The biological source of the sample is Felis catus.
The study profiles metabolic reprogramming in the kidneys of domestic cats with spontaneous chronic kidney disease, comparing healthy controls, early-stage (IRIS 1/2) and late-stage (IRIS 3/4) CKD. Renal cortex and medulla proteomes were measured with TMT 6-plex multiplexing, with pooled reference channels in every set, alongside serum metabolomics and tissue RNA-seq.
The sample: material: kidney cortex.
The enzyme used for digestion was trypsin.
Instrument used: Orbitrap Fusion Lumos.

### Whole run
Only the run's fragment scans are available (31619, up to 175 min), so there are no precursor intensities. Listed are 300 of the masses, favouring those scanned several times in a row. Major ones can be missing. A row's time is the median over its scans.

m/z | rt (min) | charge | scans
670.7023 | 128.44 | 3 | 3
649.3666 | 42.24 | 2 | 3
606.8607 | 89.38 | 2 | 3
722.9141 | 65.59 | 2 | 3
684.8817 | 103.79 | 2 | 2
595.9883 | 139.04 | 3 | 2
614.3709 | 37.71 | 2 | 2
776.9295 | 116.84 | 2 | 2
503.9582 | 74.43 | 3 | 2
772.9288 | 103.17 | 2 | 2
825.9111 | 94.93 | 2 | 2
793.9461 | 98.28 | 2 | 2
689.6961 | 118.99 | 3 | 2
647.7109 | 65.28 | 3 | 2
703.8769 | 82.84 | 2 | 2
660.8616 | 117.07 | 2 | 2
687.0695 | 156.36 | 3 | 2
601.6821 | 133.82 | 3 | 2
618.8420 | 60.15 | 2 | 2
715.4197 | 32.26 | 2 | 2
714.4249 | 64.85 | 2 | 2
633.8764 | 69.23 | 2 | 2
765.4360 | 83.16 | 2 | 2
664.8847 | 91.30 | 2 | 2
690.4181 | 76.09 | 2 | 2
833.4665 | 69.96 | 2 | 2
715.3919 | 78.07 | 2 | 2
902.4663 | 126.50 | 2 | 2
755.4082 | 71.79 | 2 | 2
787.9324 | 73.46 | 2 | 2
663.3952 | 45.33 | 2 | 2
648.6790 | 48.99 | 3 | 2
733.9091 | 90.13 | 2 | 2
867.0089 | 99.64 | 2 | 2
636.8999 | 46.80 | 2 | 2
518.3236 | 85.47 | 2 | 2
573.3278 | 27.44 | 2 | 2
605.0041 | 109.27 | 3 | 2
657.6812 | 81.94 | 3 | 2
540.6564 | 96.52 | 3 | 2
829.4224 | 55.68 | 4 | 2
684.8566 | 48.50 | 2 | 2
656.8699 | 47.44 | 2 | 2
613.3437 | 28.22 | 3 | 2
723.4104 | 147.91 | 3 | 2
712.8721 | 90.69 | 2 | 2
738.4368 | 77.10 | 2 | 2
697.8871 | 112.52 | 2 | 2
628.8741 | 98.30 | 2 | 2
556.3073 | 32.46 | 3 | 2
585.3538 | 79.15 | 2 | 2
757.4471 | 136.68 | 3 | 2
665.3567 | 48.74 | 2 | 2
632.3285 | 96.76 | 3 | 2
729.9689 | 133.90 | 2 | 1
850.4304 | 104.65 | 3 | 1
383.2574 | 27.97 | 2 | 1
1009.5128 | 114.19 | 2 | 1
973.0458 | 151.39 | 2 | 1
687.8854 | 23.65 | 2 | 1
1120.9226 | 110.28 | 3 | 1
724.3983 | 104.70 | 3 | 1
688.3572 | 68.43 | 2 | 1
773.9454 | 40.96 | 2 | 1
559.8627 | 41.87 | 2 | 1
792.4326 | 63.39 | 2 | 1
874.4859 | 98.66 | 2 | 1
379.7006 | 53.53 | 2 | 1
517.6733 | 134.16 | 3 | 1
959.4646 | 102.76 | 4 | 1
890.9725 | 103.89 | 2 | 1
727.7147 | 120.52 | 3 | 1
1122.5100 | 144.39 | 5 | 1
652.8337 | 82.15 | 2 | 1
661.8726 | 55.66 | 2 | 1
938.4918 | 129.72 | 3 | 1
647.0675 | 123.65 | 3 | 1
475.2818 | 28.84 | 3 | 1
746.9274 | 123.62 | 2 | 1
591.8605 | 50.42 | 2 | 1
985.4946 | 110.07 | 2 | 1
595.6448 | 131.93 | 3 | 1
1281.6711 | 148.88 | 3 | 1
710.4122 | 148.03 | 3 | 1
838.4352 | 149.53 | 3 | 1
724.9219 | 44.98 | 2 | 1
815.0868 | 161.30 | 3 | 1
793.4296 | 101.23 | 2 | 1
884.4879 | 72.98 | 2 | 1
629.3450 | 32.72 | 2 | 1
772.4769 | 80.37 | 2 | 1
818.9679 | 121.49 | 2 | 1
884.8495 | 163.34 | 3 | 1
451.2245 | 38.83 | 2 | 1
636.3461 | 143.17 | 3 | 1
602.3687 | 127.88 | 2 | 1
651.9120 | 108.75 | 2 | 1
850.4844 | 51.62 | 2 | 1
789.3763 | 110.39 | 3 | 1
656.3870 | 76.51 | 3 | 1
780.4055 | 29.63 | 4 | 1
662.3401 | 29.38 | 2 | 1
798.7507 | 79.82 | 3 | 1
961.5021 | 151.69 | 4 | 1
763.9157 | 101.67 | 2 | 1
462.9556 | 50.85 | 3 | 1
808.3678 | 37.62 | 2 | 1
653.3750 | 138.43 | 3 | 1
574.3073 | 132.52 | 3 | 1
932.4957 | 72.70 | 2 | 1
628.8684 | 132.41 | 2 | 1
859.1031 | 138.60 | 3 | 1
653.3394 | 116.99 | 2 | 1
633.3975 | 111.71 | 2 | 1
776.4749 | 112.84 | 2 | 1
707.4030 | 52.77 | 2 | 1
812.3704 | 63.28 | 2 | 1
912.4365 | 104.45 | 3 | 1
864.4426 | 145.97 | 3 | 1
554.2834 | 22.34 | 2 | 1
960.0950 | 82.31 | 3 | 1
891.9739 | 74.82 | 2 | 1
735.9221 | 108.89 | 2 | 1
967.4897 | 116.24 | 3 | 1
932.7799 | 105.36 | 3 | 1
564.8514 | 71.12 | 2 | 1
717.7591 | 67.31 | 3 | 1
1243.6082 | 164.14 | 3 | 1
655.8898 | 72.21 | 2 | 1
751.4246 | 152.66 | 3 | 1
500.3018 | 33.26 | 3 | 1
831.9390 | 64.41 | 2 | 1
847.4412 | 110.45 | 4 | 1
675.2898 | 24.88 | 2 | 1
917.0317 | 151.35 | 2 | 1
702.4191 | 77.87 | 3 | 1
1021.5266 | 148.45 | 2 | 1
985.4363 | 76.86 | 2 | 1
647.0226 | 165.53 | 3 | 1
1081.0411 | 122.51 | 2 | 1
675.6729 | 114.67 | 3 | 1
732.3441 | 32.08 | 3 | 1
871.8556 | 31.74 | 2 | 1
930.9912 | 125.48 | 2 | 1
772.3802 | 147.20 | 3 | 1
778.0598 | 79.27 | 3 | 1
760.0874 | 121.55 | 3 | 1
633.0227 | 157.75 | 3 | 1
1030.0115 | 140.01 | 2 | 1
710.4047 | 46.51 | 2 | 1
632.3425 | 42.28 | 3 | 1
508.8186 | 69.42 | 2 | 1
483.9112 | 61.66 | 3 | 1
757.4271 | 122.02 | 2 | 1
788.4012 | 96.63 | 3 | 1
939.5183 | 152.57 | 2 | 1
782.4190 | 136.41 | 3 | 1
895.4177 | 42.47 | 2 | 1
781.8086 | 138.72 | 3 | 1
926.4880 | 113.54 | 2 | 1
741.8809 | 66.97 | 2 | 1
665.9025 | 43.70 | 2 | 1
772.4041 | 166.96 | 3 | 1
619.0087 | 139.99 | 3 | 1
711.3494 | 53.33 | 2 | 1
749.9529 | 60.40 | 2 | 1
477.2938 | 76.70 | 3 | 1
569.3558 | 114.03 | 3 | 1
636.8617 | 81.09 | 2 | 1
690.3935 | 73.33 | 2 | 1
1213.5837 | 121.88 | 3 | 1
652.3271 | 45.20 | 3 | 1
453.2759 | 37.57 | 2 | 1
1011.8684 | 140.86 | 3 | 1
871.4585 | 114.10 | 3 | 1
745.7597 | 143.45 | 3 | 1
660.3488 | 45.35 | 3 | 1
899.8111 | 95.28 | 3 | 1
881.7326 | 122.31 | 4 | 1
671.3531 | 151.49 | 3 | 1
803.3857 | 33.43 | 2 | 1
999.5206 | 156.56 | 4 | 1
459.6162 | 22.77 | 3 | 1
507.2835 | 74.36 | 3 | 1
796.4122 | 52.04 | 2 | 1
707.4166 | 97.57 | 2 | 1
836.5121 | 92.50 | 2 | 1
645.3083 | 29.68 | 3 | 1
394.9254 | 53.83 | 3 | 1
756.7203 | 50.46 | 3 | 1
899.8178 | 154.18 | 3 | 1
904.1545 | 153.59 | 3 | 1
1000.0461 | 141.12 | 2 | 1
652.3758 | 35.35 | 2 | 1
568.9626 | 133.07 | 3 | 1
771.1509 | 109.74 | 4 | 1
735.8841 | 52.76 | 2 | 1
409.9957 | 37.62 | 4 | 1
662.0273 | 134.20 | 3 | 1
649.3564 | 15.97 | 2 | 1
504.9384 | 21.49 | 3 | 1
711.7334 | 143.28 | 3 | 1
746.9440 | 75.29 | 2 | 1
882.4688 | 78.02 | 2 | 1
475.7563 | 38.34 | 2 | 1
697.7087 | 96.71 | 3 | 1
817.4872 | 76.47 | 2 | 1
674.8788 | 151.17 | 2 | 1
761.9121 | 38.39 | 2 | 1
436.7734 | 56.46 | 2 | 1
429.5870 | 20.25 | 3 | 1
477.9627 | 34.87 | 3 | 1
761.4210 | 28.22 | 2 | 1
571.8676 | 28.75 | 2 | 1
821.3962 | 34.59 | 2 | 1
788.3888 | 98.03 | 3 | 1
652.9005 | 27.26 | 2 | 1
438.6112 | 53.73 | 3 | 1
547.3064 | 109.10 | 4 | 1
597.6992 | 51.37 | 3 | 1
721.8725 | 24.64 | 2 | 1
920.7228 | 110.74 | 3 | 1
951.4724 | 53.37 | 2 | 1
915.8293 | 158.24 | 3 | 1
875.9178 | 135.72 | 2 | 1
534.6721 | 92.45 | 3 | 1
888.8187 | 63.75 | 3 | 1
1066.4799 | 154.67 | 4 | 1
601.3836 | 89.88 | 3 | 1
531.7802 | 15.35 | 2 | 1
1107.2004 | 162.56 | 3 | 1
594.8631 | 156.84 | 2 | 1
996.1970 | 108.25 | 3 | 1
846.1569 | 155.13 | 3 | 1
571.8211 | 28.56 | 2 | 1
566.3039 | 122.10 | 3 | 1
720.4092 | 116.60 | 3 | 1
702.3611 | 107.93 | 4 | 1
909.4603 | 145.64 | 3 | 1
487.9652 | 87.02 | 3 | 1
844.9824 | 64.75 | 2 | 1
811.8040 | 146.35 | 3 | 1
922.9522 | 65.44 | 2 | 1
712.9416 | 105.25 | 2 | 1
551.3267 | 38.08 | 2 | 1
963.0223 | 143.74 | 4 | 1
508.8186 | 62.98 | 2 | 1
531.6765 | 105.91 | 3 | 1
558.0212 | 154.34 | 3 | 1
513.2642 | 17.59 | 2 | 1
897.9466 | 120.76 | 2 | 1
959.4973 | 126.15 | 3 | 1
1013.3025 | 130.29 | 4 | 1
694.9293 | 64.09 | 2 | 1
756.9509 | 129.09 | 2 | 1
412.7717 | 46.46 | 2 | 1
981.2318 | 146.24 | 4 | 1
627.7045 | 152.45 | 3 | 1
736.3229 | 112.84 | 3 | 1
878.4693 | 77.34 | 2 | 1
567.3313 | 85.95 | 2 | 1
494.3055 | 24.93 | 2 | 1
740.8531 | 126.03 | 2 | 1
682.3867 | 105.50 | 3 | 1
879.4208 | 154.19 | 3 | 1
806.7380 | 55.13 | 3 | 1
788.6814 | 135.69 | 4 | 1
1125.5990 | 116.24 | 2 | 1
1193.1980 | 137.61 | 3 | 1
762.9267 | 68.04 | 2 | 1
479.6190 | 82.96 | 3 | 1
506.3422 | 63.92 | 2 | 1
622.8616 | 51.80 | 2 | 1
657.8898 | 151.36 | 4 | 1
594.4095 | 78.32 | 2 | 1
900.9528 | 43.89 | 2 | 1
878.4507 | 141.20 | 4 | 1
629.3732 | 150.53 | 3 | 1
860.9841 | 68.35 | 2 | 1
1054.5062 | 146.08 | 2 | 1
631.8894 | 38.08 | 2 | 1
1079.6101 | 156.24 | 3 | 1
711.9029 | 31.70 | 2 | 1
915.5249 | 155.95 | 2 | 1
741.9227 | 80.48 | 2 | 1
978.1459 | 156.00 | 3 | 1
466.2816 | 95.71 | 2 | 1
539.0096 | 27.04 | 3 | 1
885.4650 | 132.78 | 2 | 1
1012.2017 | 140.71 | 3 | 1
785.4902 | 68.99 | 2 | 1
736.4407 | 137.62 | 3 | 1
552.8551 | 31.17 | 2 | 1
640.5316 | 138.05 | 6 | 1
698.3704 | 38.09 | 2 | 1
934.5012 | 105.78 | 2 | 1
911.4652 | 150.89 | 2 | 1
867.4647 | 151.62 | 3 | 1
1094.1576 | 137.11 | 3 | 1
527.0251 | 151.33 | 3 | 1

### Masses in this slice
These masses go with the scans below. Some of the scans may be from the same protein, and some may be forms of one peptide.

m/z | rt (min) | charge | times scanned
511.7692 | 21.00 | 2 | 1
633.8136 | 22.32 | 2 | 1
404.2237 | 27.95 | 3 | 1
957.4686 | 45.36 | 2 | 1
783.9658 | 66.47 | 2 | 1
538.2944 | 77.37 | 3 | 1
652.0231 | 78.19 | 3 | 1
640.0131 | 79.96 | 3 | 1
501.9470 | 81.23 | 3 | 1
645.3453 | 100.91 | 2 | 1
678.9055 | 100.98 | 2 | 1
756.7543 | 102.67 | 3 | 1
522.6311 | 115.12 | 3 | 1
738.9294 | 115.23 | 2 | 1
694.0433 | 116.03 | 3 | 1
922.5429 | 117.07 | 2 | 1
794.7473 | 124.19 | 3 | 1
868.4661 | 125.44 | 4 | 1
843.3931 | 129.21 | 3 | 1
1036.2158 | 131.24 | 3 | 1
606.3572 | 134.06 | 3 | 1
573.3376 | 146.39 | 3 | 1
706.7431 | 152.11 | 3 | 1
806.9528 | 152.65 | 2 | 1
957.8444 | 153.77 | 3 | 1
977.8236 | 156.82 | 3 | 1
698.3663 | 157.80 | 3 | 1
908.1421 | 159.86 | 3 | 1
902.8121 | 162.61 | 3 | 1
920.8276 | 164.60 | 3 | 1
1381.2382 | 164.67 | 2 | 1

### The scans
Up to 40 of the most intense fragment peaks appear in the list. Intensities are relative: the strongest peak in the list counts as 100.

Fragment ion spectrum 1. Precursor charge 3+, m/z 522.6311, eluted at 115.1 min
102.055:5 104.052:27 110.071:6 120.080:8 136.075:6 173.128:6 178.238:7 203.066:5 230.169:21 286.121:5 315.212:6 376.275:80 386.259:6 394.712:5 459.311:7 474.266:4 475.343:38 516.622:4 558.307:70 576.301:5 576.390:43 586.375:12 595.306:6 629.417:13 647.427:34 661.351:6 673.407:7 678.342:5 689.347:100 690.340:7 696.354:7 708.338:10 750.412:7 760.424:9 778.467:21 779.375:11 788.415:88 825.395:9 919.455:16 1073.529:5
What each peak is: [(376.275, "y1 +K[TMT6plex]"), (475.343, "y2 +V"), (576.390, "y3 +T"), (647.427, "y4 +A"), (778.467, "y5 +M"), (386.259, "b2 +[TMT6plex]-GV"), (558.307, "b4 +GD"), (689.347, "b5 +M"), (788.415, "b6 +V"), (919.455, "b7 +M"), (629.417, "y4-H2O"), (315.212, "y4-H2O++"), (1073.529, "b9-H2O"), (661.351, "a5"), (760.424, "a6"), (516.622, "parent-H2O+++"), (104.052, "immonium M"), (230.169, "intact tag")]
Sequence: [TMT6plex]-GVGDMVMATVK[TMT6plex] [99%]

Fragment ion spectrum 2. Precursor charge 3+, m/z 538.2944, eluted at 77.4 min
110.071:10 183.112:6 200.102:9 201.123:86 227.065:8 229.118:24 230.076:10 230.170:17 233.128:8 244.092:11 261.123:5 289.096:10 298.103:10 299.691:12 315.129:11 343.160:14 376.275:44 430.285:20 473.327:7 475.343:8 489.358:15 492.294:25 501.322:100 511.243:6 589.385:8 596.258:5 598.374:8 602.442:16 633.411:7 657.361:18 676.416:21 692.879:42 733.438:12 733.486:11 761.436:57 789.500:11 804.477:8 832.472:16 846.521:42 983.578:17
What each peak is: [(376.275, "y1 +K[TMT6plex]"), (475.343, "y2 +V"), (589.385, "y3 +N"), (676.416, "y4 +S"), (789.500, "y5 +L"), (846.521, "y6 +G"), (983.578, "y7 +H"), (492.294, "y7++"), (657.361, "y10++ +GC[Carbamidomethyl]I"), (692.879, "y11++ +A"), (229.118, "b2 +DL"), (201.123, "a2"), (289.096, "internal AGC[Carbamidomethyl]"), (110.071, "immonium H"), (230.170, "intact tag")]
Sequence: DLAGC[Carbamidomethyl]IHGLSNVK[TMT6plex] [99%]

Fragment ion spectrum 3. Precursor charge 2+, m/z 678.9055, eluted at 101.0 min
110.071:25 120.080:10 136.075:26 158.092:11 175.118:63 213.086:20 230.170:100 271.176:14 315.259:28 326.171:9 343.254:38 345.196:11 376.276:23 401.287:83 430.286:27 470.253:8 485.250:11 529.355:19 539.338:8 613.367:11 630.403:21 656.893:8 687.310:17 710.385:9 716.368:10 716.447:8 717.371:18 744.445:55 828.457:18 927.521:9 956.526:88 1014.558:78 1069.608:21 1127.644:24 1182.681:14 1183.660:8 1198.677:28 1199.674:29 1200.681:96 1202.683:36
What each peak is: [(175.118, "y1 +R"), (401.287, "y3 +LL"), (613.367, "y5 +PD"), (828.457, "y7 +TN"), (927.521, "y8 +V"), (1014.558, "y9 +S"), (343.254, "b1 +[TMT6plex]-I"), (430.286, "b2 +S"), (529.355, "b3 +V"), (630.403, "b4 +T"), (744.445, "b5 +N"), (956.526, "b7 +PD"), (1069.608, "b8 +L"), (158.092, "y1-NH3"), (271.176, "y2-NH3"), (710.385, "y6-NH3"), (315.259, "a1"), (716.447, "a5"), (213.086, "internal PD"), (326.171, "internal PDL"), (230.170, "intact tag")]
Sequence: [TMT6plex]-ISVTNPDLLR [99%]

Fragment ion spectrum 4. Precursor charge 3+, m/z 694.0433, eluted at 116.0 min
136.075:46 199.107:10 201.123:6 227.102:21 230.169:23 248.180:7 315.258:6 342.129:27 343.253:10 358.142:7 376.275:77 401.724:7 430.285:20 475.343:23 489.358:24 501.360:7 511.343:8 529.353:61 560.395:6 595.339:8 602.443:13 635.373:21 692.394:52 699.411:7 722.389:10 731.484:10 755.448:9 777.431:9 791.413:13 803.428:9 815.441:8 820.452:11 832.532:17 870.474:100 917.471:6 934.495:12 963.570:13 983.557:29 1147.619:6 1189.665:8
What each peak is: [(376.275, "y1 +K[TMT6plex]"), (475.343, "y2 +V"), (635.373, "y3 +C[Carbamidomethyl]"), (692.394, "y4 +G"), (820.452, "y5 +Q"), (934.495, "y6 +N"), (343.253, "b1 +[TMT6plex]-I"), (430.285, "b2 +S"), (529.353, "b3 +V"), (755.448, "b5 +PE"), (870.474, "b6 +D"), (983.557, "b7 +I"), (803.428, "y5-NH3"), (917.471, "y6-NH3"), (511.343, "b3-H2O"), (315.258, "a1"), (501.360, "a3"), (199.107, "internal PE-CO"), (227.102, "internal PE"), (342.129, "internal PED"), (136.075, "immonium Y"), (230.169, "intact tag")]
Sequence: [TMT6plex]-ISVPEDIYNQGC[Carbamidomethyl]VK[TMT6plex] [99%]

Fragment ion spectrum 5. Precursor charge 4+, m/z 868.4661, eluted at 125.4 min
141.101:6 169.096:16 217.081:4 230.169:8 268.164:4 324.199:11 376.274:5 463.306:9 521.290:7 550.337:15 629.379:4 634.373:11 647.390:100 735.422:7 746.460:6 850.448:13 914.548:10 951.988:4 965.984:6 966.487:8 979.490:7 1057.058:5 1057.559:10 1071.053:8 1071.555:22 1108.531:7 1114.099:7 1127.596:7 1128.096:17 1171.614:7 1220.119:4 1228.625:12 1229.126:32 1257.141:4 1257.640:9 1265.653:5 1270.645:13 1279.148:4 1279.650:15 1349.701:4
What each peak is: [(376.274, "y1 +K[TMT6plex]"), (463.306, "y2 +S"), (550.337, "y3 +S"), (647.390, "y4 +P"), (324.199, "y4++"), (746.460, "y5 +V"), (914.548, "y7 +PA"), (521.290, "b3 +[TMT6plex]-GSF"), (634.373, "b4 +I"), (735.422, "b5 +T"), (850.448, "b6 +D"), (979.490, "b7 +E"), (1108.531, "b8 +E"), (965.984, "b16++"), (1071.053, "b18++ +PL"), (1127.596, "b19++ +L"), (1228.625, "b21++ +SD"), (1279.148, "b22++ +T"), (629.379, "y4-H2O"), (1220.119, "b21-NH3++"), (1270.645, "b22-NH3++"), (141.101, "internal PA-CO"), (169.096, "internal PA"), (217.081, "internal TD"), (268.164, "internal PAV"), (230.169, "intact tag"), (966.487, "b16++ M+1"), (1128.096, "b19++ M+1"), (1229.126, "b21++ M+1")]
Sequence: [TMT6plex]-GSFITDEEQSVSPRPAPLLSDTPAVPSSK[TMT6plex] [99%]

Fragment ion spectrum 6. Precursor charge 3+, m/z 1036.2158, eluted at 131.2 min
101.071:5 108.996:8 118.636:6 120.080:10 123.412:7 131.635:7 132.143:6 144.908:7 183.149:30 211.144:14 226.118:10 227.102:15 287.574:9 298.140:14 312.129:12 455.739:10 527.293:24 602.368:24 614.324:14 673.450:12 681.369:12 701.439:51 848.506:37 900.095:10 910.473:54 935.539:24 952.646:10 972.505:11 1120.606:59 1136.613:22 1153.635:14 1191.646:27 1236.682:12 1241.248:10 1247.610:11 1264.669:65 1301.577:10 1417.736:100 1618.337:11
What each peak is: [(527.293, "y5"), (614.324, "y6 +S"), (910.473, "y9 +PQA"), (455.739, "y9++"), (1120.606, "y11 +PL"), (1191.646, "y12 +A"), (1417.736, "y14 +PE"), (602.368, "b4"), (701.439, "b5 +V"), (848.506, "b6 +F"), (935.539, "b7 +S"), (1136.613, "b10 +GSG"), (1264.669, "b11 +Q"), (1236.682, "a11"), (183.149, "internal PI-CO"), (211.144, "internal PI"), (226.118, "internal QP"), (227.102, "internal PE"), (298.140, "internal PEA"), (101.071, "immonium Q"), (120.080, "immonium F")]
Sequence: [TMT6plex]-GLTTVFSGSGQPISQPEAPLPQASPAPSR [90%]

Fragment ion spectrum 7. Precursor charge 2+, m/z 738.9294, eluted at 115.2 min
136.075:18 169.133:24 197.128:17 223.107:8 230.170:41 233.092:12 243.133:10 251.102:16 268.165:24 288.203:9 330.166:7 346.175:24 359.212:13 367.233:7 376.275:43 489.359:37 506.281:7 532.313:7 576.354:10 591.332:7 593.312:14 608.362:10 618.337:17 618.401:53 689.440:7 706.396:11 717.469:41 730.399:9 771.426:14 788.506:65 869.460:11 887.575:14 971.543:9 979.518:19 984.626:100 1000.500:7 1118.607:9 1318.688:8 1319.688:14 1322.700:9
What each peak is: [(376.275, "y1 +K[TMT6plex]"), (489.359, "y2 +L"), (618.401, "y3 +E"), (717.469, "y4 +V"), (788.506, "y5 +A"), (887.575, "y6 +V"), (984.626, "y7 +P"), (251.102, "b2 +YS"), (233.092, "b2-H2O"), (346.175, "b3-H2O"), (223.107, "a2"), (169.133, "internal PV-CO"), (197.128, "internal PV"), (243.133, "internal LE"), (268.165, "internal PVA"), (330.166, "internal SLE"), (367.233, "internal PVAV"), (136.075, "immonium Y"), (230.170, "intact tag")]
Sequence: YSLEPVAVELK[TMT6plex] [99%]

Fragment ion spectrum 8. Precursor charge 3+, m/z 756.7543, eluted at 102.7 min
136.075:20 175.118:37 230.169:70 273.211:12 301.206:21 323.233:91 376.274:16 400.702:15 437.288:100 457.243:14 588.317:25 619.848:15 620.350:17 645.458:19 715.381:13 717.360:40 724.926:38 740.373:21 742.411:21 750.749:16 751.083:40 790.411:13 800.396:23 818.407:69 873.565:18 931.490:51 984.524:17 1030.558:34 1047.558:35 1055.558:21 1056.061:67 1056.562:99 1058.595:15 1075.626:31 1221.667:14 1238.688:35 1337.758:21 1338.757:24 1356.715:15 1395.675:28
What each peak is: [(175.118, "y1 +R"), (645.458, "y3 +LK[TMT6plex]"), (323.233, "y3++"), (873.565, "y5 +ID"), (437.288, "y5++"), (1075.626, "y7 +SD"), (1238.688, "y8 +Y"), (619.848, "y8++"), (1337.758, "y9 +V"), (984.524, "y15++"), (301.206, "b1 +[TMT6plex]-A"), (588.317, "b4 +GTE"), (717.360, "b5 +E"), (818.407, "b6 +T"), (931.490, "b7 +I"), (1030.558, "b8 +V"), (1395.675, "b11 +YSD"), (1047.558, "b15++"), (1058.595, "y7-NH3"), (1221.667, "y8-NH3"), (800.396, "b6-H2O"), (273.211, "a1"), (790.411, "a6"), (750.749, "parent-H2O+++"), (136.075, "immonium Y"), (230.169, "intact tag"), (620.350, "y8++ M+1"), (751.083, "parent-H2O+++ M+1"), (1338.757, "y9 M+1")]
Sequence: [TMT6plex]-AGTEETIVYSDIDLK[TMT6plex]R [99%]

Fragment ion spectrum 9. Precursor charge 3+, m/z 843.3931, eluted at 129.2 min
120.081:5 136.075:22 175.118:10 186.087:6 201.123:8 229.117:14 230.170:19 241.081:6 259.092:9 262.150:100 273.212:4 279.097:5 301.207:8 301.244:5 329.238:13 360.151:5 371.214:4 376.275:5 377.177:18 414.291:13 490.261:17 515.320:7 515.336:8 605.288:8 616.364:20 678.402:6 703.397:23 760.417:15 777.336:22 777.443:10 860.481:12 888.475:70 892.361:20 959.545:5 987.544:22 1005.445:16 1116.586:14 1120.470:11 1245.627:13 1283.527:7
What each peak is: [(175.118, "y1 +R"), (262.150, "y2 +S"), (377.177, "y3 +N[Deamidated]"), (490.261, "y4 +I"), (605.288, "y5 +D"), (777.336, "y7 +GD"), (892.361, "y8 +D"), (1005.445, "y9 +L"), (1120.470, "y10 +D"), (1283.527, "y11 +Y"), (329.238, "b1 +[TMT6plex]-V"), (515.320, "b2 +W"), (616.364, "b3 +T"), (703.397, "b4 +S"), (760.417, "b5 +G"), (888.475, "b6 +Q"), (987.544, "b7 +V"), (1116.586, "b8 +E"), (1245.627, "b9 +E"), (360.151, "y3-NH3"), (301.244, "a1"), (860.481, "a6"), (959.545, "a7"), (186.087, "internal GQ"), (201.123, "internal VE-CO"), (229.117, "internal VE"), (241.081, "internal EE-H2O"), (259.092, "internal EE"), (279.097, "internal YD"), (136.075, "immonium Y"), (230.170, "intact tag")]
Sequence: [TMT6plex]-VWTSGQVEEYDLDGDDIN[Deamidated]SR [99%]

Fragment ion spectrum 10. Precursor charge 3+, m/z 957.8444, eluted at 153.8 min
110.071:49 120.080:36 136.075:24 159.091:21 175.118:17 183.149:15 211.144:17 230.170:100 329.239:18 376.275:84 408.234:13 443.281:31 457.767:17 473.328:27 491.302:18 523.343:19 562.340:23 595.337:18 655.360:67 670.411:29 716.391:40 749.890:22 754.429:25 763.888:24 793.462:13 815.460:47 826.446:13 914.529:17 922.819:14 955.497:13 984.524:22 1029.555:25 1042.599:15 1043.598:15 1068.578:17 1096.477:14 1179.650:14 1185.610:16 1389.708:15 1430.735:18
What each peak is: [(376.275, "y1 +K[TMT6plex]"), (491.302, "y2 +D"), (562.340, "y3 +A"), (826.446, "y5 +TY"), (955.497, "y6 +E"), (1068.578, "y7 +I"), (716.391, "b5"), (815.460, "b6 +V"), (914.529, "b7 +V"), (1029.555, "b8 +D"), (1430.735, "b12"), (1185.610, "b10-H2O"), (136.075, "immonium Y"), (159.091, "immonium W"), (230.170, "intact tag")]
Sequence: [TMT6plex]-GGSWVVVDSSINPLYIETYADK[TMT6plex] [99%]

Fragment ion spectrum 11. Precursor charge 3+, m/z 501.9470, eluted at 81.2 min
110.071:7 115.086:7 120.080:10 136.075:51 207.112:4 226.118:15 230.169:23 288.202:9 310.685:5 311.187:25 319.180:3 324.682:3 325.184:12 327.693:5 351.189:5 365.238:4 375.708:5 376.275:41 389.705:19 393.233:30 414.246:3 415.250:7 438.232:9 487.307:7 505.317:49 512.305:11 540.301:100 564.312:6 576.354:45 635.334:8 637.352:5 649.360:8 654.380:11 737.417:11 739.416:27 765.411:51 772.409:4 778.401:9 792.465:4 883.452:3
What each peak is: [(376.275, "y1 +K[TMT6plex]"), (505.317, "y2 +E"), (576.354, "y3 +A"), (739.416, "y4 +Y"), (393.233, "b1 +[TMT6plex]-Y"), (540.301, "b2 +F"), (637.352, "b3 +P"), (765.411, "b4 +Q"), (487.307, "y2-H2O"), (365.238, "a1"), (512.305, "a2"), (737.417, "a4"), (226.118, "internal PQ"), (120.080, "immonium F"), (136.075, "immonium Y"), (230.169, "intact tag")]
Sequence: [TMT6plex]-YFPQYAEK[TMT6plex] [99%]

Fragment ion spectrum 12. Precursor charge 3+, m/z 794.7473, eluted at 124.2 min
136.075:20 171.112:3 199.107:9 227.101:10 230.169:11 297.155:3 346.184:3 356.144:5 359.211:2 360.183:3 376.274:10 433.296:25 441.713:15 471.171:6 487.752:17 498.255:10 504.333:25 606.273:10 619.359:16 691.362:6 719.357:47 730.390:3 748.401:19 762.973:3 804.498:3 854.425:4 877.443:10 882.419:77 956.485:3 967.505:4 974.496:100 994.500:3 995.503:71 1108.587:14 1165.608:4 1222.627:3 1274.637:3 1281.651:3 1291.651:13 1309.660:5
What each peak is: [(376.274, "y1 +K[TMT6plex]"), (433.296, "y2 +G"), (504.333, "y3 +A"), (619.359, "y4 +D"), (748.401, "y5 +E"), (877.443, "y6 +E"), (974.496, "y7 +P"), (487.752, "y7++"), (1274.637, "y11"), (359.211, "b1 +[TMT6plex]-E"), (606.273, "b3 +C[Carbamidomethyl]S"), (719.357, "b4 +I"), (882.419, "b5 +Y"), (995.503, "b6 +L"), (1108.587, "b7 +I"), (1165.608, "b8 +G"), (1222.627, "b9 +G"), (1309.660, "b10 +S"), (730.390, "y5-H2O"), (956.485, "y7-H2O"), (1291.651, "b10-H2O"), (691.362, "a4"), (854.425, "a5"), (967.505, "a6"), (171.112, "internal IG"), (199.107, "internal PE-CO"), (227.101, "internal PE"), (356.144, "internal PEE"), (471.171, "internal PEED"), (136.075, "immonium Y"), (230.169, "intact tag")]
Sequence: [TMT6plex]-EC[Carbamidomethyl]SIYLIGGSVPEEDAGK[TMT6plex] [99%]

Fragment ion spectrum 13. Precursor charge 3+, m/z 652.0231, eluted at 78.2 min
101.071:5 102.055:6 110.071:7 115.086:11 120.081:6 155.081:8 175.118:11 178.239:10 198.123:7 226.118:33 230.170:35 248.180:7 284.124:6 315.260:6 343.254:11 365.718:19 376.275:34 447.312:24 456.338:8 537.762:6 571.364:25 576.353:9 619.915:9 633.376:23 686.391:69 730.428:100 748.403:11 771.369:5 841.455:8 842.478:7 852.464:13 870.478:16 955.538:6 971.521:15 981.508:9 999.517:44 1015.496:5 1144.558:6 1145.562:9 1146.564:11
What each peak is: [(376.275, "y1 +K[TMT6plex]"), (447.312, "y2 +A"), (576.353, "y3 +E"), (633.376, "y4 +G"), (730.428, "y5 +P"), (365.718, "y5++"), (955.538, "y7 +PQ"), (343.254, "b1 +[TMT6plex]-I"), (456.338, "b2 +L"), (571.364, "b3 +D"), (686.391, "b4 +D"), (870.478, "b6 +PS"), (999.517, "b7 +E"), (841.455, "y6-NH3"), (852.464, "b6-H2O"), (981.508, "b7-H2O"), (315.260, "a1"), (842.478, "a6"), (971.521, "a7"), (155.081, "internal PG"), (198.123, "internal PQ-CO"), (226.118, "internal PQ"), (284.124, "internal PGE"), (101.071, "immonium Q"), (102.055, "immonium E"), (230.170, "intact tag")]
Sequence: [TMT6plex]-ILDDPSEPQPGEAK[TMT6plex] [99%]

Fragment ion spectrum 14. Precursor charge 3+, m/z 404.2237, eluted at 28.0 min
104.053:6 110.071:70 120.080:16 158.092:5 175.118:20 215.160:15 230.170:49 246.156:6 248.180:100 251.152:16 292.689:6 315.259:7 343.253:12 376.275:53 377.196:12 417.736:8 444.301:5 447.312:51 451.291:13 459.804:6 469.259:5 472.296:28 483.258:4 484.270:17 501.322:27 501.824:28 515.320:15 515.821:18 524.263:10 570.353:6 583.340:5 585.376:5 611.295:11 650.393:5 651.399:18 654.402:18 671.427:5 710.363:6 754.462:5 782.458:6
What each peak is: [(175.118, "y1 +R"), (246.156, "y2 +A"), (377.196, "y3 +M"), (524.263, "y4 +F"), (611.295, "y5 +S"), (710.363, "y6 +V"), (251.152, "b2++ +[TMT6plex]-RD"), (417.736, "b5++ +VSF"), (483.258, "b6++ +M"), (158.092, "y1-NH3"), (484.270, "b2-NH3"), (583.340, "b3-NH3"), (104.053, "immonium M"), (120.080, "immonium F"), (230.170, "intact tag")]
Sequence: [TMT6plex]-RDVSFMAR [99%]

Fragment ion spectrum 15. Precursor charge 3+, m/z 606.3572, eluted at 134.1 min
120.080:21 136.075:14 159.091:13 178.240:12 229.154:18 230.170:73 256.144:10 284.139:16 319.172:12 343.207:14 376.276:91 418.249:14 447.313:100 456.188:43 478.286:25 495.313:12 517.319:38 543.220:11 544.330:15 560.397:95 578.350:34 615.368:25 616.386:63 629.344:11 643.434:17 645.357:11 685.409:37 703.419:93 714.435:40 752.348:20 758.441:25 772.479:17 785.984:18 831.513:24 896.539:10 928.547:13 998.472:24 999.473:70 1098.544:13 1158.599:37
What each peak is: [(376.276, "y1 +K[TMT6plex]"), (447.313, "y2 +A"), (560.397, "y3 +L"), (831.513, "y6 +GDV"), (418.249, "b2 +[TMT6plex]-ST"), (517.319, "b3 +V"), (616.386, "b4 +V"), (703.419, "b5 +S"), (1158.599, "b9"), (685.409, "b5-H2O"), (256.144, "internal PW-CO"), (284.139, "internal PW"), (456.188, "internal PWGD"), (159.091, "immonium W"), (230.170, "intact tag")]
Sequence: [TMT6plex]-STVVSPWGDVLAK[TMT6plex] [99%]

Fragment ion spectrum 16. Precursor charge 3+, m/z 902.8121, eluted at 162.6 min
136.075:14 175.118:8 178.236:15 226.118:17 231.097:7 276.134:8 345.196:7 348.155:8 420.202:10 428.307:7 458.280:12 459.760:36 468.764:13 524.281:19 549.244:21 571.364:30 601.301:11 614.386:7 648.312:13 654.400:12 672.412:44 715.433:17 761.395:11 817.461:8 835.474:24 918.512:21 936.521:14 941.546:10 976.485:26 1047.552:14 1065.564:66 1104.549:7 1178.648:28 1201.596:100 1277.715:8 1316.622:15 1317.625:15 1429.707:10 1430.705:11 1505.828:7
What each peak is: [(175.118, "y1 +R"), (420.202, "y3 +MN"), (549.244, "y4 +E"), (648.312, "y5 +V"), (761.395, "y6 +L"), (976.485, "y8 +SQ"), (1104.549, "y9 +Q"), (1201.596, "y10 +P"), (601.301, "y10++"), (1316.622, "y11 +D"), (1429.707, "y12 +L"), (345.196, "b1 +[TMT6plex]-D"), (458.280, "b2 +I"), (571.364, "b3 +L"), (672.412, "b4 +T"), (835.474, "b5 +Y"), (936.521, "b6 +T"), (1065.564, "b7 +E"), (1178.648, "b8 +L"), (1277.715, "b9 +V"), (1505.828, "b11 +LD"), (654.400, "b4-H2O"), (817.461, "b5-H2O"), (918.512, "b6-H2O"), (1047.552, "b7-H2O"), (226.118, "internal PQ"), (231.097, "internal TE"), (136.075, "immonium Y"), (1317.625, "y11 M+1"), (1430.705, "y12 M+1")]
Sequence: [TMT6plex]-DILTYTELVLDPQSQLVEMNR [99%]

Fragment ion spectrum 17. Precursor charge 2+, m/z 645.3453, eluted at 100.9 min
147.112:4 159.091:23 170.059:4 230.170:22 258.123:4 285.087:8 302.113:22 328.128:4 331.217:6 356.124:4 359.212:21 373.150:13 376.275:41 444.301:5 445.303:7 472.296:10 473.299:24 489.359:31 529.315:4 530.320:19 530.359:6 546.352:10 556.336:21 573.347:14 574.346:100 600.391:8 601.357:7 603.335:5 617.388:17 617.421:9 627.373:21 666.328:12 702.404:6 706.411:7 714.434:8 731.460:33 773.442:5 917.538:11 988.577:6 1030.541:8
What each peak is: [(376.275, "y1 +K[TMT6plex]"), (489.359, "y2 +L"), (617.421, "y3 +Q"), (731.460, "y4 +N"), (917.538, "y5 +W"), (988.577, "y6 +A"), (302.113, "b2 +WD"), (373.150, "b3 +A"), (600.391, "y3-NH3"), (714.434, "y4-NH3"), (159.091, "immonium W"), (230.170, "intact tag")]
Sequence: WDAWNQLK[TMT6plex] [99%]

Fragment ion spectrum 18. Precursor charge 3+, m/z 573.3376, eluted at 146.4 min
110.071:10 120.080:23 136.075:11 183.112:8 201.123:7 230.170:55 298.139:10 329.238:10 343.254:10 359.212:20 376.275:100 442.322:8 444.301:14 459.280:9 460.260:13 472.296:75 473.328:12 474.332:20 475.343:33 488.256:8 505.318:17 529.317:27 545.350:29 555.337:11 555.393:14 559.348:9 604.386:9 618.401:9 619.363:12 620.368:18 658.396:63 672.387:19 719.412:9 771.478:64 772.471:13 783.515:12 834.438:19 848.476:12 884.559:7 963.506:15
What each peak is: [(376.275, "y1 +K[TMT6plex]"), (475.343, "y2 +V"), (604.386, "y3 +E"), (719.412, "y4 +D"), (834.438, "y5 +D"), (329.238, "b1 +[TMT6plex]-V"), (442.322, "b2 +L"), (658.396, "b4 +TD"), (771.478, "b5 +L"), (884.559, "b6 +I"), (230.170, "intact tag")]
Sequence: [TMT6plex]-VLTDLIDDEVK[TMT6plex] [99%]

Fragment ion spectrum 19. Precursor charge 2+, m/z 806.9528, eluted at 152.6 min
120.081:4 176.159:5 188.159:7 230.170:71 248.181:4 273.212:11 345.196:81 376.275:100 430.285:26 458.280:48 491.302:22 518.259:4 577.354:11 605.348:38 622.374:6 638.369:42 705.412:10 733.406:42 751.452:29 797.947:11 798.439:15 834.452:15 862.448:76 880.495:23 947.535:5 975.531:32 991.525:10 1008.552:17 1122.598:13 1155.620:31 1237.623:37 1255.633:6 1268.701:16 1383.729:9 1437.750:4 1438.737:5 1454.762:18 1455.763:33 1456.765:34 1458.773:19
What each peak is: [(376.275, "y1 +K[TMT6plex]"), (491.302, "y2 +D"), (638.369, "y3 +F"), (751.452, "y4 +I"), (880.495, "y5 +E"), (1008.552, "y6 +Q"), (1155.620, "y7 +F"), (1268.701, "y8 +I"), (345.196, "b1 +[TMT6plex]-D"), (458.280, "b2 +I"), (605.348, "b3 +F"), (733.406, "b4 +Q"), (862.448, "b5 +E"), (975.531, "b6 +I"), (1122.598, "b7 +F"), (1237.623, "b8 +D"), (991.525, "y6-NH3"), (430.285, "a2"), (577.354, "a3"), (705.412, "a4"), (834.452, "a5"), (947.535, "a6"), (797.947, "parent-H2O++"), (798.439, "parent-NH3++"), (518.259, "internal IFQE"), (120.081, "immonium F"), (230.170, "intact tag")]
Sequence: [TMT6plex]-DIFQEIFDK[TMT6plex] [99%]

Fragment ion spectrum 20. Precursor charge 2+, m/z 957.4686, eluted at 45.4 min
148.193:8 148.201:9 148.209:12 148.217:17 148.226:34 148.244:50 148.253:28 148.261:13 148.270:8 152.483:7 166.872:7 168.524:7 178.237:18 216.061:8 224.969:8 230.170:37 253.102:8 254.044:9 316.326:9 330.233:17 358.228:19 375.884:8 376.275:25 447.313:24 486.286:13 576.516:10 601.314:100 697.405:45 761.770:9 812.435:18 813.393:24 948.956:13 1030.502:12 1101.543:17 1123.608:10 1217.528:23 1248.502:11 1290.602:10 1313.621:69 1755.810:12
What each peak is: [(376.275, "y1 +K[TMT6plex]"), (447.313, "y2 +A"), (697.405, "y4 +SY"), (812.435, "y5 +D"), (1030.502, "y7 +SM"), (1101.543, "y8 +A"), (1313.621, "y10 +PD"), (358.228, "b1 +[TMT6plex]-Q"), (486.286, "b2 +Q"), (601.314, "b3 +D"), (813.393, "b5 +PD"), (1217.528, "b9"), (330.233, "a1"), (948.956, "parent-NH3++"), (230.170, "intact tag")]
Sequence: [TMT6plex]-QQDPDASMDSYAK[TMT6plex] [99%]

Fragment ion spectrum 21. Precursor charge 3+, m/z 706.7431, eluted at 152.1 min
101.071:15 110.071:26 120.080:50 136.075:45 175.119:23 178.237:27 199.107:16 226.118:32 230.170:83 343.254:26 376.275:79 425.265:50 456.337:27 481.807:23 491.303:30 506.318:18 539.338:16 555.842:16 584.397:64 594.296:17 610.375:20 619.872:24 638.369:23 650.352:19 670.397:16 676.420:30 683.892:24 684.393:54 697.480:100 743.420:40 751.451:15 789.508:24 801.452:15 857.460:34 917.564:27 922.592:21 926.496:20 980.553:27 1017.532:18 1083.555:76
Compared with scan 19, this peptide measures about 505.32 Da heavier. The peaks in common include scan 19's y1, y2, y3 and y4.
What each peak is: [(376.275, "y1 +K[TMT6plex]"), (491.303, "y2 +D"), (638.369, "y3 +F"), (751.451, "y4 +I"), (425.265, "b3++ +[TMT6plex]-FK[TMT6plex]D"), (481.807, "b4++ +I"), (684.393, "b7++ +FQ[Deamidated]E"), (120.080, "immonium F"), (230.170, "intact tag")]
Sequence: [TMT6plex]-FK[TMT6plex]DIFQ[Deamidated]EIFDK[TMT6plex] [55%] or [TMT6plex]-FK[TMT6plex]DIFQEIFDK[TMT6plex] at M+1 [30%]
A deamidated peptide is hard to tell from a heavier isotope of the unmodified one.
Further peaks fit a co-eluting peptide: [TMT6plex]-LIQIPQLPENPPNFLR (3+, m/z 706.75): y1 175.119, b2 456.337, b3 584.397, b4 697.480, y6 743.420, y7 857.460, b6 922.592, y9 1083.555

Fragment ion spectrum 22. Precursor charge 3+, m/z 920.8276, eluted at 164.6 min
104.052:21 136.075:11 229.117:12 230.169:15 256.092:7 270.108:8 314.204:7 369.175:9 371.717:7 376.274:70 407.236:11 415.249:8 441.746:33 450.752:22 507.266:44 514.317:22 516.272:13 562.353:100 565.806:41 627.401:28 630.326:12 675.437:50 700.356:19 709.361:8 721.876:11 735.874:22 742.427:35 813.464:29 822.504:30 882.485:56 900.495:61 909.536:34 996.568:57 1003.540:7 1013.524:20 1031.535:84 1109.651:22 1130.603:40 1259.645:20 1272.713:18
What each peak is: [(376.274, "y1 +K[TMT6plex]"), (562.353, "y2 +W"), (675.437, "y3 +L"), (822.504, "y4 +F"), (909.536, "y5 +S"), (996.568, "y6 +S"), (1109.651, "y7 +L"), (1272.713, "y8 +Y"), (415.249, "b2 +[TMT6plex]-GQ"), (514.317, "b3 +V"), (627.401, "b4 +I"), (742.427, "b5 +D"), (813.464, "b6 +A"), (900.495, "b7 +S"), (1031.535, "b8 +M"), (1130.603, "b9 +V"), (1259.645, "b10 +E"), (882.485, "b7-H2O"), (1013.524, "b8-H2O"), (1003.540, "a8"), (229.117, "internal ID"), (104.052, "immonium M"), (136.075, "immonium Y"), (230.169, "intact tag")]
Sequence: [TMT6plex]-GQVIDASMVEGTAYLSSFLWK[TMT6plex] [99%]

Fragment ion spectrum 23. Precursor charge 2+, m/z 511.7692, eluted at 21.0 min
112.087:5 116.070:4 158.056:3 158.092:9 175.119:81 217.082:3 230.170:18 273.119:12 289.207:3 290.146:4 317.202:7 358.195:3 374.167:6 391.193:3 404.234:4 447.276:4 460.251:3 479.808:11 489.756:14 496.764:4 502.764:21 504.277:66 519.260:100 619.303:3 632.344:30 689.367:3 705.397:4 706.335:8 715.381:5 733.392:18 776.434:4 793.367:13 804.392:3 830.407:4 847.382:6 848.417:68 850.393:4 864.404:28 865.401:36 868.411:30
What each peak is: [(175.119, "y1 +R"), (290.146, "y2 +D"), (391.193, "y3 +T"), (504.277, "y4 +L"), (619.303, "y5 +D"), (706.335, "y6 +S"), (317.202, "b1 +[TMT6plex]-S"), (404.234, "b2 +S"), (519.260, "b3 +D"), (632.344, "b4 +L"), (733.392, "b5 +T"), (848.417, "b6 +D"), (158.092, "y1-NH3"), (273.119, "y2-NH3"), (374.167, "y3-NH3"), (715.381, "b5-H2O"), (830.407, "b6-H2O"), (289.207, "a1"), (705.397, "a5"), (502.764, "parent-H2O++"), (217.082, "internal TD"), (112.087, "immonium R-NH3"), (230.170, "intact tag")]
Sequence: [TMT6plex]-SSDLTDR [99%]

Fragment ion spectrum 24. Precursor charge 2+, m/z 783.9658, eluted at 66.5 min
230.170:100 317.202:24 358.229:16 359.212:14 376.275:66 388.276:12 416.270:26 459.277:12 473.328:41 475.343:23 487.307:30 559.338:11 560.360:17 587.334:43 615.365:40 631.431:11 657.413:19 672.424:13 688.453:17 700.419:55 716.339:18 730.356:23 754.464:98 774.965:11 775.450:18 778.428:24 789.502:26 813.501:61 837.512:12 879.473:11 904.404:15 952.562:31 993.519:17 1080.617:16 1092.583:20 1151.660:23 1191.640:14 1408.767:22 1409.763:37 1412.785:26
What each peak is: [(376.275, "y1 +K[TMT6plex]"), (475.343, "y2 +V"), (631.431, "y4 +GV"), (688.453, "y5 +G"), (789.502, "y6 +T"), (952.562, "y7 +Y"), (1080.617, "y8 +Q"), (1151.660, "y9 +A"), (317.202, "b1 +[TMT6plex]-S"), (416.270, "b2 +V"), (487.307, "b3 +A"), (615.365, "b4 +Q"), (778.428, "b5 +Y"), (879.473, "b6 +T"), (993.519, "b8 +GG"), (1092.583, "b9 +V"), (388.276, "a2"), (774.965, "parent-H2O++"), (775.450, "parent-NH3++"), (230.170, "intact tag")]
Sequence: [TMT6plex]-SVAQYTGGVVK[TMT6plex] [99%]

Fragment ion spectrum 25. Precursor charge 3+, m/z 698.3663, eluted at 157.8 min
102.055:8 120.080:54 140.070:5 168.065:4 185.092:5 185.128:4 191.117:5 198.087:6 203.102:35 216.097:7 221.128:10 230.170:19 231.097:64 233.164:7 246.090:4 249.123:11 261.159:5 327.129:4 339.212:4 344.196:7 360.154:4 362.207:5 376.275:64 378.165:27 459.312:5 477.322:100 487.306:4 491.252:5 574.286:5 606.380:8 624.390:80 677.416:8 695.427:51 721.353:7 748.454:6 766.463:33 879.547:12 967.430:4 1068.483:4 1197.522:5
What each peak is: [(376.275, "y1 +K[TMT6plex]"), (477.322, "y2 +T"), (624.390, "y3 +F"), (695.427, "y4 +A"), (766.463, "y5 +A"), (879.547, "y6 +L"), (231.097, "b2 +TE"), (378.165, "b3 +F"), (491.252, "b4 +L"), (459.312, "y2-H2O"), (606.380, "y3-H2O"), (677.416, "y4-H2O"), (339.212, "y4-H2O++"), (748.454, "y5-H2O"), (360.154, "b3-H2O"), (574.286, "b5-H2O"), (721.353, "b6-H2O"), (203.102, "a2"), (185.128, "internal LA"), (198.087, "internal NT-H2O"), (216.097, "internal NT"), (221.128, "internal TF-CO"), (233.164, "internal FL-CO"), (246.090, "internal MN"), (249.123, "internal TF"), (261.159, "internal FL"), (344.196, "internal FLT-H2O"), (362.207, "internal FLT"), (102.055, "immonium E"), (120.080, "immonium F"), (230.170, "intact tag")]
Sequence: TEFLTFMNTELAAFTK[TMT6plex] [99%]

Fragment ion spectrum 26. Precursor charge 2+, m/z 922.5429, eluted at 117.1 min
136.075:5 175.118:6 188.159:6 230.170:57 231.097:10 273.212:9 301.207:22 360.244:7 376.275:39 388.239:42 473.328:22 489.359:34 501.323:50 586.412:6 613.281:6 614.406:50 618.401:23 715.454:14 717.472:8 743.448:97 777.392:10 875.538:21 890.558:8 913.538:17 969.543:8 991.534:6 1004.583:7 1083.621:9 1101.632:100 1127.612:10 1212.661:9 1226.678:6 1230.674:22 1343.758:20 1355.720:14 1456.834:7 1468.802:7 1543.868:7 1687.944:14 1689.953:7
What each peak is: [(376.275, "y1 +K[TMT6plex]"), (489.359, "y2 +I"), (618.401, "y3 +E"), (717.472, "y4 +V"), (875.538, "y6 +GT"), (1004.583, "y7 +E"), (1101.632, "y8 +P"), (1230.674, "y9 +E"), (1343.758, "y10 +L"), (1456.834, "y11 +I"), (1543.868, "y12 +S"), (301.207, "b1 +[TMT6plex]-A"), (388.239, "b2 +S"), (501.323, "b3 +I"), (614.406, "b4 +L"), (743.448, "b5 +E"), (969.543, "b7 +PE"), (1127.612, "b9 +GT"), (1226.678, "b10 +V"), (1355.720, "b11 +E"), (1468.802, "b12 +I"), (1083.621, "y8-H2O"), (1212.661, "y9-H2O"), (273.212, "a1"), (360.244, "a2"), (473.328, "a3"), (586.412, "a4"), (715.454, "a5"), (913.538, "parent-H2O++"), (613.281, "internal PEGTVE"), (230.170, "intact tag")]
Sequence: [TMT6plex]-ASILEPEGTVEIK[TMT6plex] [99%]

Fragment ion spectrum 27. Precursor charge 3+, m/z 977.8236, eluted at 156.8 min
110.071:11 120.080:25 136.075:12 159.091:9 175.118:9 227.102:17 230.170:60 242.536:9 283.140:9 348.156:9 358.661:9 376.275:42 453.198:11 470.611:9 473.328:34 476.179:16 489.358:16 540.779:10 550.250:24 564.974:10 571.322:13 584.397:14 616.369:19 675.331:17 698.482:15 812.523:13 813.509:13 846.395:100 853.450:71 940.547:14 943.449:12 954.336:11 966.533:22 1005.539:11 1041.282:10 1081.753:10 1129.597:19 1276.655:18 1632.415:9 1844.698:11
What each peak is: [(175.118, "y1 +R"), (571.322, "y5"), (853.450, "y8 +PGQ"), (966.533, "y9 +L"), (1129.597, "y10 +Y"), (1276.655, "y11 +F"), (675.331, "b4"), (846.395, "b6 +GN"), (943.449, "b7 +P"), (227.102, "internal PE"), (283.140, "internal PGQ"), (453.198, "internal PPEE"), (550.250, "internal PPPEE"), (120.080, "immonium F"), (136.075, "immonium Y"), (230.170, "intact tag")]
Sequence: [TMT6plex]-C[Carbamidomethyl]LGN[Deamidated]GNPPPEEFLFYLPGQPEGIR [85%] or anything else [15%]

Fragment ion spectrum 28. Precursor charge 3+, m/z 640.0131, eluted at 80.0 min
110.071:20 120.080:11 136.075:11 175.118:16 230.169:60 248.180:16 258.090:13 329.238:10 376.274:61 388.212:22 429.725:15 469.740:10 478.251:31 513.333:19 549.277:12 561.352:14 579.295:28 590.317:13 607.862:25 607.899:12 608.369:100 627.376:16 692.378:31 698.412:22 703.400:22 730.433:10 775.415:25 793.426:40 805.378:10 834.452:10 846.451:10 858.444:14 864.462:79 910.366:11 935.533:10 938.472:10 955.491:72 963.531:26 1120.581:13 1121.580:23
What each peak is: [(376.274, "y1 +K[TMT6plex]"), (513.333, "y2 +H"), (627.376, "y3 +N"), (698.412, "y4 +A"), (858.444, "y5 +C[Carbamidomethyl]"), (429.725, "y5++"), (955.491, "y6 +P"), (478.251, "y6++"), (579.295, "b3 +[TMT6plex]-SFD"), (692.378, "b4 +L"), (793.426, "b5 +T"), (864.462, "b6 +A"), (963.531, "b7 +V"), (938.472, "y6-NH3"), (469.740, "y6-NH3++"), (775.415, "b5-H2O"), (846.451, "b6-H2O"), (935.533, "a7"), (258.090, "internal PC[Carbamidomethyl]"), (110.071, "immonium H"), (120.080, "immonium F"), (230.169, "intact tag")]
Sequence: [TMT6plex]-SFDLTAVPC[Carbamidomethyl]ANHK[TMT6plex] [99%]

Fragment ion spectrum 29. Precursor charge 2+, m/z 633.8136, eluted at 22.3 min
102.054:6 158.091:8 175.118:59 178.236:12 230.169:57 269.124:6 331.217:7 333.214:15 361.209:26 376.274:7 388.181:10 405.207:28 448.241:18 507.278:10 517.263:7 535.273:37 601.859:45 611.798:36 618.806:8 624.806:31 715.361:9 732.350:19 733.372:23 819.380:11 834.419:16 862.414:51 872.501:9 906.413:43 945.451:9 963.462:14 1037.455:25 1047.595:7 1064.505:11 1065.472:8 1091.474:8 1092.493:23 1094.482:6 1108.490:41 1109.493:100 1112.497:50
What each peak is: [(175.118, "y1 +R"), (405.207, "y3 +TE"), (732.350, "y6 +PTE"), (819.380, "y7 +S"), (906.413, "y8 +S"), (361.209, "b1 +[TMT6plex]-M"), (448.241, "b2 +S"), (535.273, "b3 +S"), (733.372, "b5 +PT"), (862.414, "b6 +E"), (963.462, "b7 +T"), (1092.493, "b8 +E"), (158.091, "y1-NH3"), (388.181, "y3-NH3"), (517.263, "b3-H2O"), (715.361, "b5-H2O"), (945.451, "b7-H2O"), (333.214, "a1"), (507.278, "a3"), (834.419, "a6"), (1064.505, "a8"), (624.806, "parent-H2O++"), (102.054, "immonium E"), (230.169, "intact tag")]
Sequence: [TMT6plex]-MSSPTETER [99%]

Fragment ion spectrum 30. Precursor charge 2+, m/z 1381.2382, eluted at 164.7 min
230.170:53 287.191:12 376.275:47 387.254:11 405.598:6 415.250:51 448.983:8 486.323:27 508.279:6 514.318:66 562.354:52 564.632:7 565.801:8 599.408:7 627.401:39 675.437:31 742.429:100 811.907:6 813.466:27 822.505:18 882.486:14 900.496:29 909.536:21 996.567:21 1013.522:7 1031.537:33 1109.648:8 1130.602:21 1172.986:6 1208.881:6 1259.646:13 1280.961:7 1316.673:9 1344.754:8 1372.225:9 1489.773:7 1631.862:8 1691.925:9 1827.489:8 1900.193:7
What each peak is: [(376.275, "y1 +K[TMT6plex]"), (562.354, "y2 +W"), (675.437, "y3 +L"), (822.505, "y4 +F"), (909.536, "y5 +S"), (996.567, "y6 +S"), (1109.648, "y7 +L"), (287.191, "b1 +[TMT6plex]-G"), (415.250, "b2 +Q"), (514.318, "b3 +V"), (627.401, "b4 +I"), (742.429, "b5 +D"), (813.466, "b6 +A"), (900.496, "b7 +S"), (1031.537, "b8 +M"), (1130.602, "b9 +V"), (1259.646, "b10 +E"), (1316.673, "b11 +G"), (882.486, "b7-H2O"), (1013.522, "b8-H2O"), (387.254, "a2"), (486.323, "a3"), (599.408, "a4"), (1372.225, "parent-NH3++"), (230.170, "intact tag")]
Sequence: [TMT6plex]-GQVIDASMVEGTAYLSSFLWK[TMT6plex] at M+1 [99%]

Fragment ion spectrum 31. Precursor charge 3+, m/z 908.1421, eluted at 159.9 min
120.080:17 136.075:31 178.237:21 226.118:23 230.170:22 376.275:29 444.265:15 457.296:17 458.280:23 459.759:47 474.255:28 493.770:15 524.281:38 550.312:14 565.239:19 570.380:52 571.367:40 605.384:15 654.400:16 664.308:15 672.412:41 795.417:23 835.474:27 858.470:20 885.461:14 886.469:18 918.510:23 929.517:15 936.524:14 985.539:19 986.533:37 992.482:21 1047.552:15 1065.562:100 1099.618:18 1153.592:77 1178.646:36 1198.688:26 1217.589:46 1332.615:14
Against scan 16, this peptide measures about 15.99 Da heavier. The peaks in common include scan 16's b2, b3, b4, b5, b6, b7 and b8. Shifted by that mass: that scan's y4 to 565.239, y5 to 664.308, y8 to 992.482, y10 to 1217.589, y11 to 1332.615.
What each peak is: [(565.239, "y4"), (664.308, "y5 +V"), (992.482, "y8 +SQL"), (1217.589, "y10 +PQ"), (1332.615, "y11 +D"), (458.280, "b2 +[TMT6plex]-DI"), (571.367, "b3 +L"), (672.412, "b4 +T"), (835.474, "b5 +Y"), (936.524, "b6 +T"), (1065.562, "b7 +E"), (1178.646, "b8 +L"), (1153.592, "y10-CH4SO"), (654.400, "b4-H2O"), (918.510, "b6-H2O"), (1047.552, "b7-H2O"), (226.118, "internal PQ"), (136.075, "immonium Y"), (230.170, "intact tag")]
Sequence: [TMT6plex]-DILTYTELVLDPQSQLVEM[Oxidation]NR [99%]

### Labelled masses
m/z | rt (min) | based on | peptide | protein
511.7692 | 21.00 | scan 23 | [TMT6plex]-SSDLTDR | AQP1
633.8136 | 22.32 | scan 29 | [TMT6plex]-MSSPTETER | S100A11
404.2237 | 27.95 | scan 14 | [TMT6plex]-RDVSFMAR | SLC45A2
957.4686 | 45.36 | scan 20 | [TMT6plex]-QQDPDASMDSYAK[TMT6plex] | Carnitine palmitoyltransferase 1A (A0ABI8ASE5)
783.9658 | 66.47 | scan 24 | [TMT6plex]-SVAQYTGGVVK[TMT6plex] | PMPCA
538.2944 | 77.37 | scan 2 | DLAGC[Carbamidomethyl]IHGLSNVK[TMT6plex] | IDH2
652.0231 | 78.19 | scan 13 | [TMT6plex]-ILDDPSEPQPGEAK[TMT6plex] | Carnitine palmitoyltransferase 1A (A0ABI8ASE5)
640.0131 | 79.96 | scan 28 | [TMT6plex]-SFDLTAVPC[Carbamidomethyl]ANHK[TMT6plex] | ACACB
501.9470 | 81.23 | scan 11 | [TMT6plex]-YFPQYAEK[TMT6plex] | NIT2
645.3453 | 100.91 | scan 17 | WDAWNQLK[TMT6plex] | REEP5
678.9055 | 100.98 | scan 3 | [TMT6plex]-ISVTNPDLLR | ACACB
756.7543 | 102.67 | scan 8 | [TMT6plex]-AGTEETIVYSDIDLK[TMT6plex]R | NIT2
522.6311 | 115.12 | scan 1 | [TMT6plex]-GVGDMVMATVK[TMT6plex] | RPL23
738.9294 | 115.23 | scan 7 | YSLEPVAVELK[TMT6plex] | PGK1
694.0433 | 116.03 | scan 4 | [TMT6plex]-ISVPEDIYNQGC[Carbamidomethyl]VK[TMT6plex] | ACACB
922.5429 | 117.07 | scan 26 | [TMT6plex]-ASILEPEGTVEIK[TMT6plex] | ACACB
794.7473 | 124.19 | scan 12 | [TMT6plex]-EC[Carbamidomethyl]SIYLIGGSVPEEDAGK[TMT6plex] | NIT2
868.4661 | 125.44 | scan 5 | [TMT6plex]-GSFITDEEQSVSPRPAPLLSDTPAVPSSK[TMT6plex] | SLC45A2
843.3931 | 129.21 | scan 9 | [TMT6plex]-VWTSGQVEEYDLDGDDIN[Deamidated]SR | AQP1
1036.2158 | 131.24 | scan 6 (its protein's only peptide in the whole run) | [TMT6plex]-GLTTVFSGSGQPISQPEAPLPQASPAPSR | ESPN (rests on one peptide)
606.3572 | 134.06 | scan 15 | [TMT6plex]-STVVSPWGDVLAK[TMT6plex] | NIT2
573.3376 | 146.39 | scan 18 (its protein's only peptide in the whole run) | [TMT6plex]-VLTDLIDDEVK[TMT6plex] | LYPLAL1 (rests on one peptide)
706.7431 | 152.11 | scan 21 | [TMT6plex]-FK[TMT6plex]DIFQ[Deamidated]EIFDK[TMT6plex] (uncertain) | IDH2
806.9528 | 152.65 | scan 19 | [TMT6plex]-DIFQEIFDK[TMT6plex] | IDH2
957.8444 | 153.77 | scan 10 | [TMT6plex]-GGSWVVVDSSINPLYIETYADK[TMT6plex] | ACACB
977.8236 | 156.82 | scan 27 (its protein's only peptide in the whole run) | [TMT6plex]-C[Carbamidomethyl]LGN[Deamidated]GNPPPEEFLFYLPGQPEGIR | ALCAM (rests on one peptide)
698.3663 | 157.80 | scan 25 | TEFLTFMNTELAAFTK[TMT6plex] | S100A11
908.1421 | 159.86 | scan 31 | [TMT6plex]-DILTYTELVLDPQSQLVEM[Oxidation]NR | ACACB
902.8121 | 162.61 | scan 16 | [TMT6plex]-DILTYTELVLDPQSQLVEMNR | ACACB
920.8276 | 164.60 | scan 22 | [TMT6plex]-GQVIDASMVEGTAYLSSFLWK[TMT6plex] | SLC45A2
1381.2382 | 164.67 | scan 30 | [TMT6plex]-GQVIDASMVEGTAYLSSFLWK[TMT6plex] at M+1 | SLC45A2

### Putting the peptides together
- Scans 2, 19 and 21: 3 peptides of Isocitrate dehydrogenase [NADP] (IDH2, A0ABI7YM89). These scans cover residues 262-272 and 414-426 of its 452 residues.
- Scans 3, 4, 10, 16, 26, 28 and 31: 6 peptides of acetyl-CoA carboxylase (ACACB, A0ABI8AE72). These scans cover residues 420-433, 1337-1346, 1505-1517, 1739-1759, 2199-2220 and 2224-2236 of its 2456 residues.
- Scans 5, 14, 22 and 30: 3 peptides of Alpha-methylacyl-CoA racemase (SLC45A2, A0ABI7Y157). These scans cover residues 41-48, 177-197 and 313-341 of its 362 residues.
- Scans 8, 11, 12 and 15: 4 peptides of Omega-amidase NIT2 (NIT2, A0ABI7X8I0). These scans cover residues 51-58, 73-90 and 220-248 of its 274 residues.
- Scans 9 and 23: 2 peptides of Aquaporin-1 (AQP1, A0ABI7XLC5). These scans cover residues 260-266 and 269-288 of its 294 residues.
- Scans 13 and 20: 2 peptides of Carnitine palmitoyltransferase 1A (A0ABI8ASE5). These scans cover residues 448-461 and 511-523 of its 855 residues.
- Scans 25 and 29: 2 peptides of Protein S100 (S100A11, A0ABI7ZF55). These scans cover residues 4-12 and 37-52 of its 104 residues.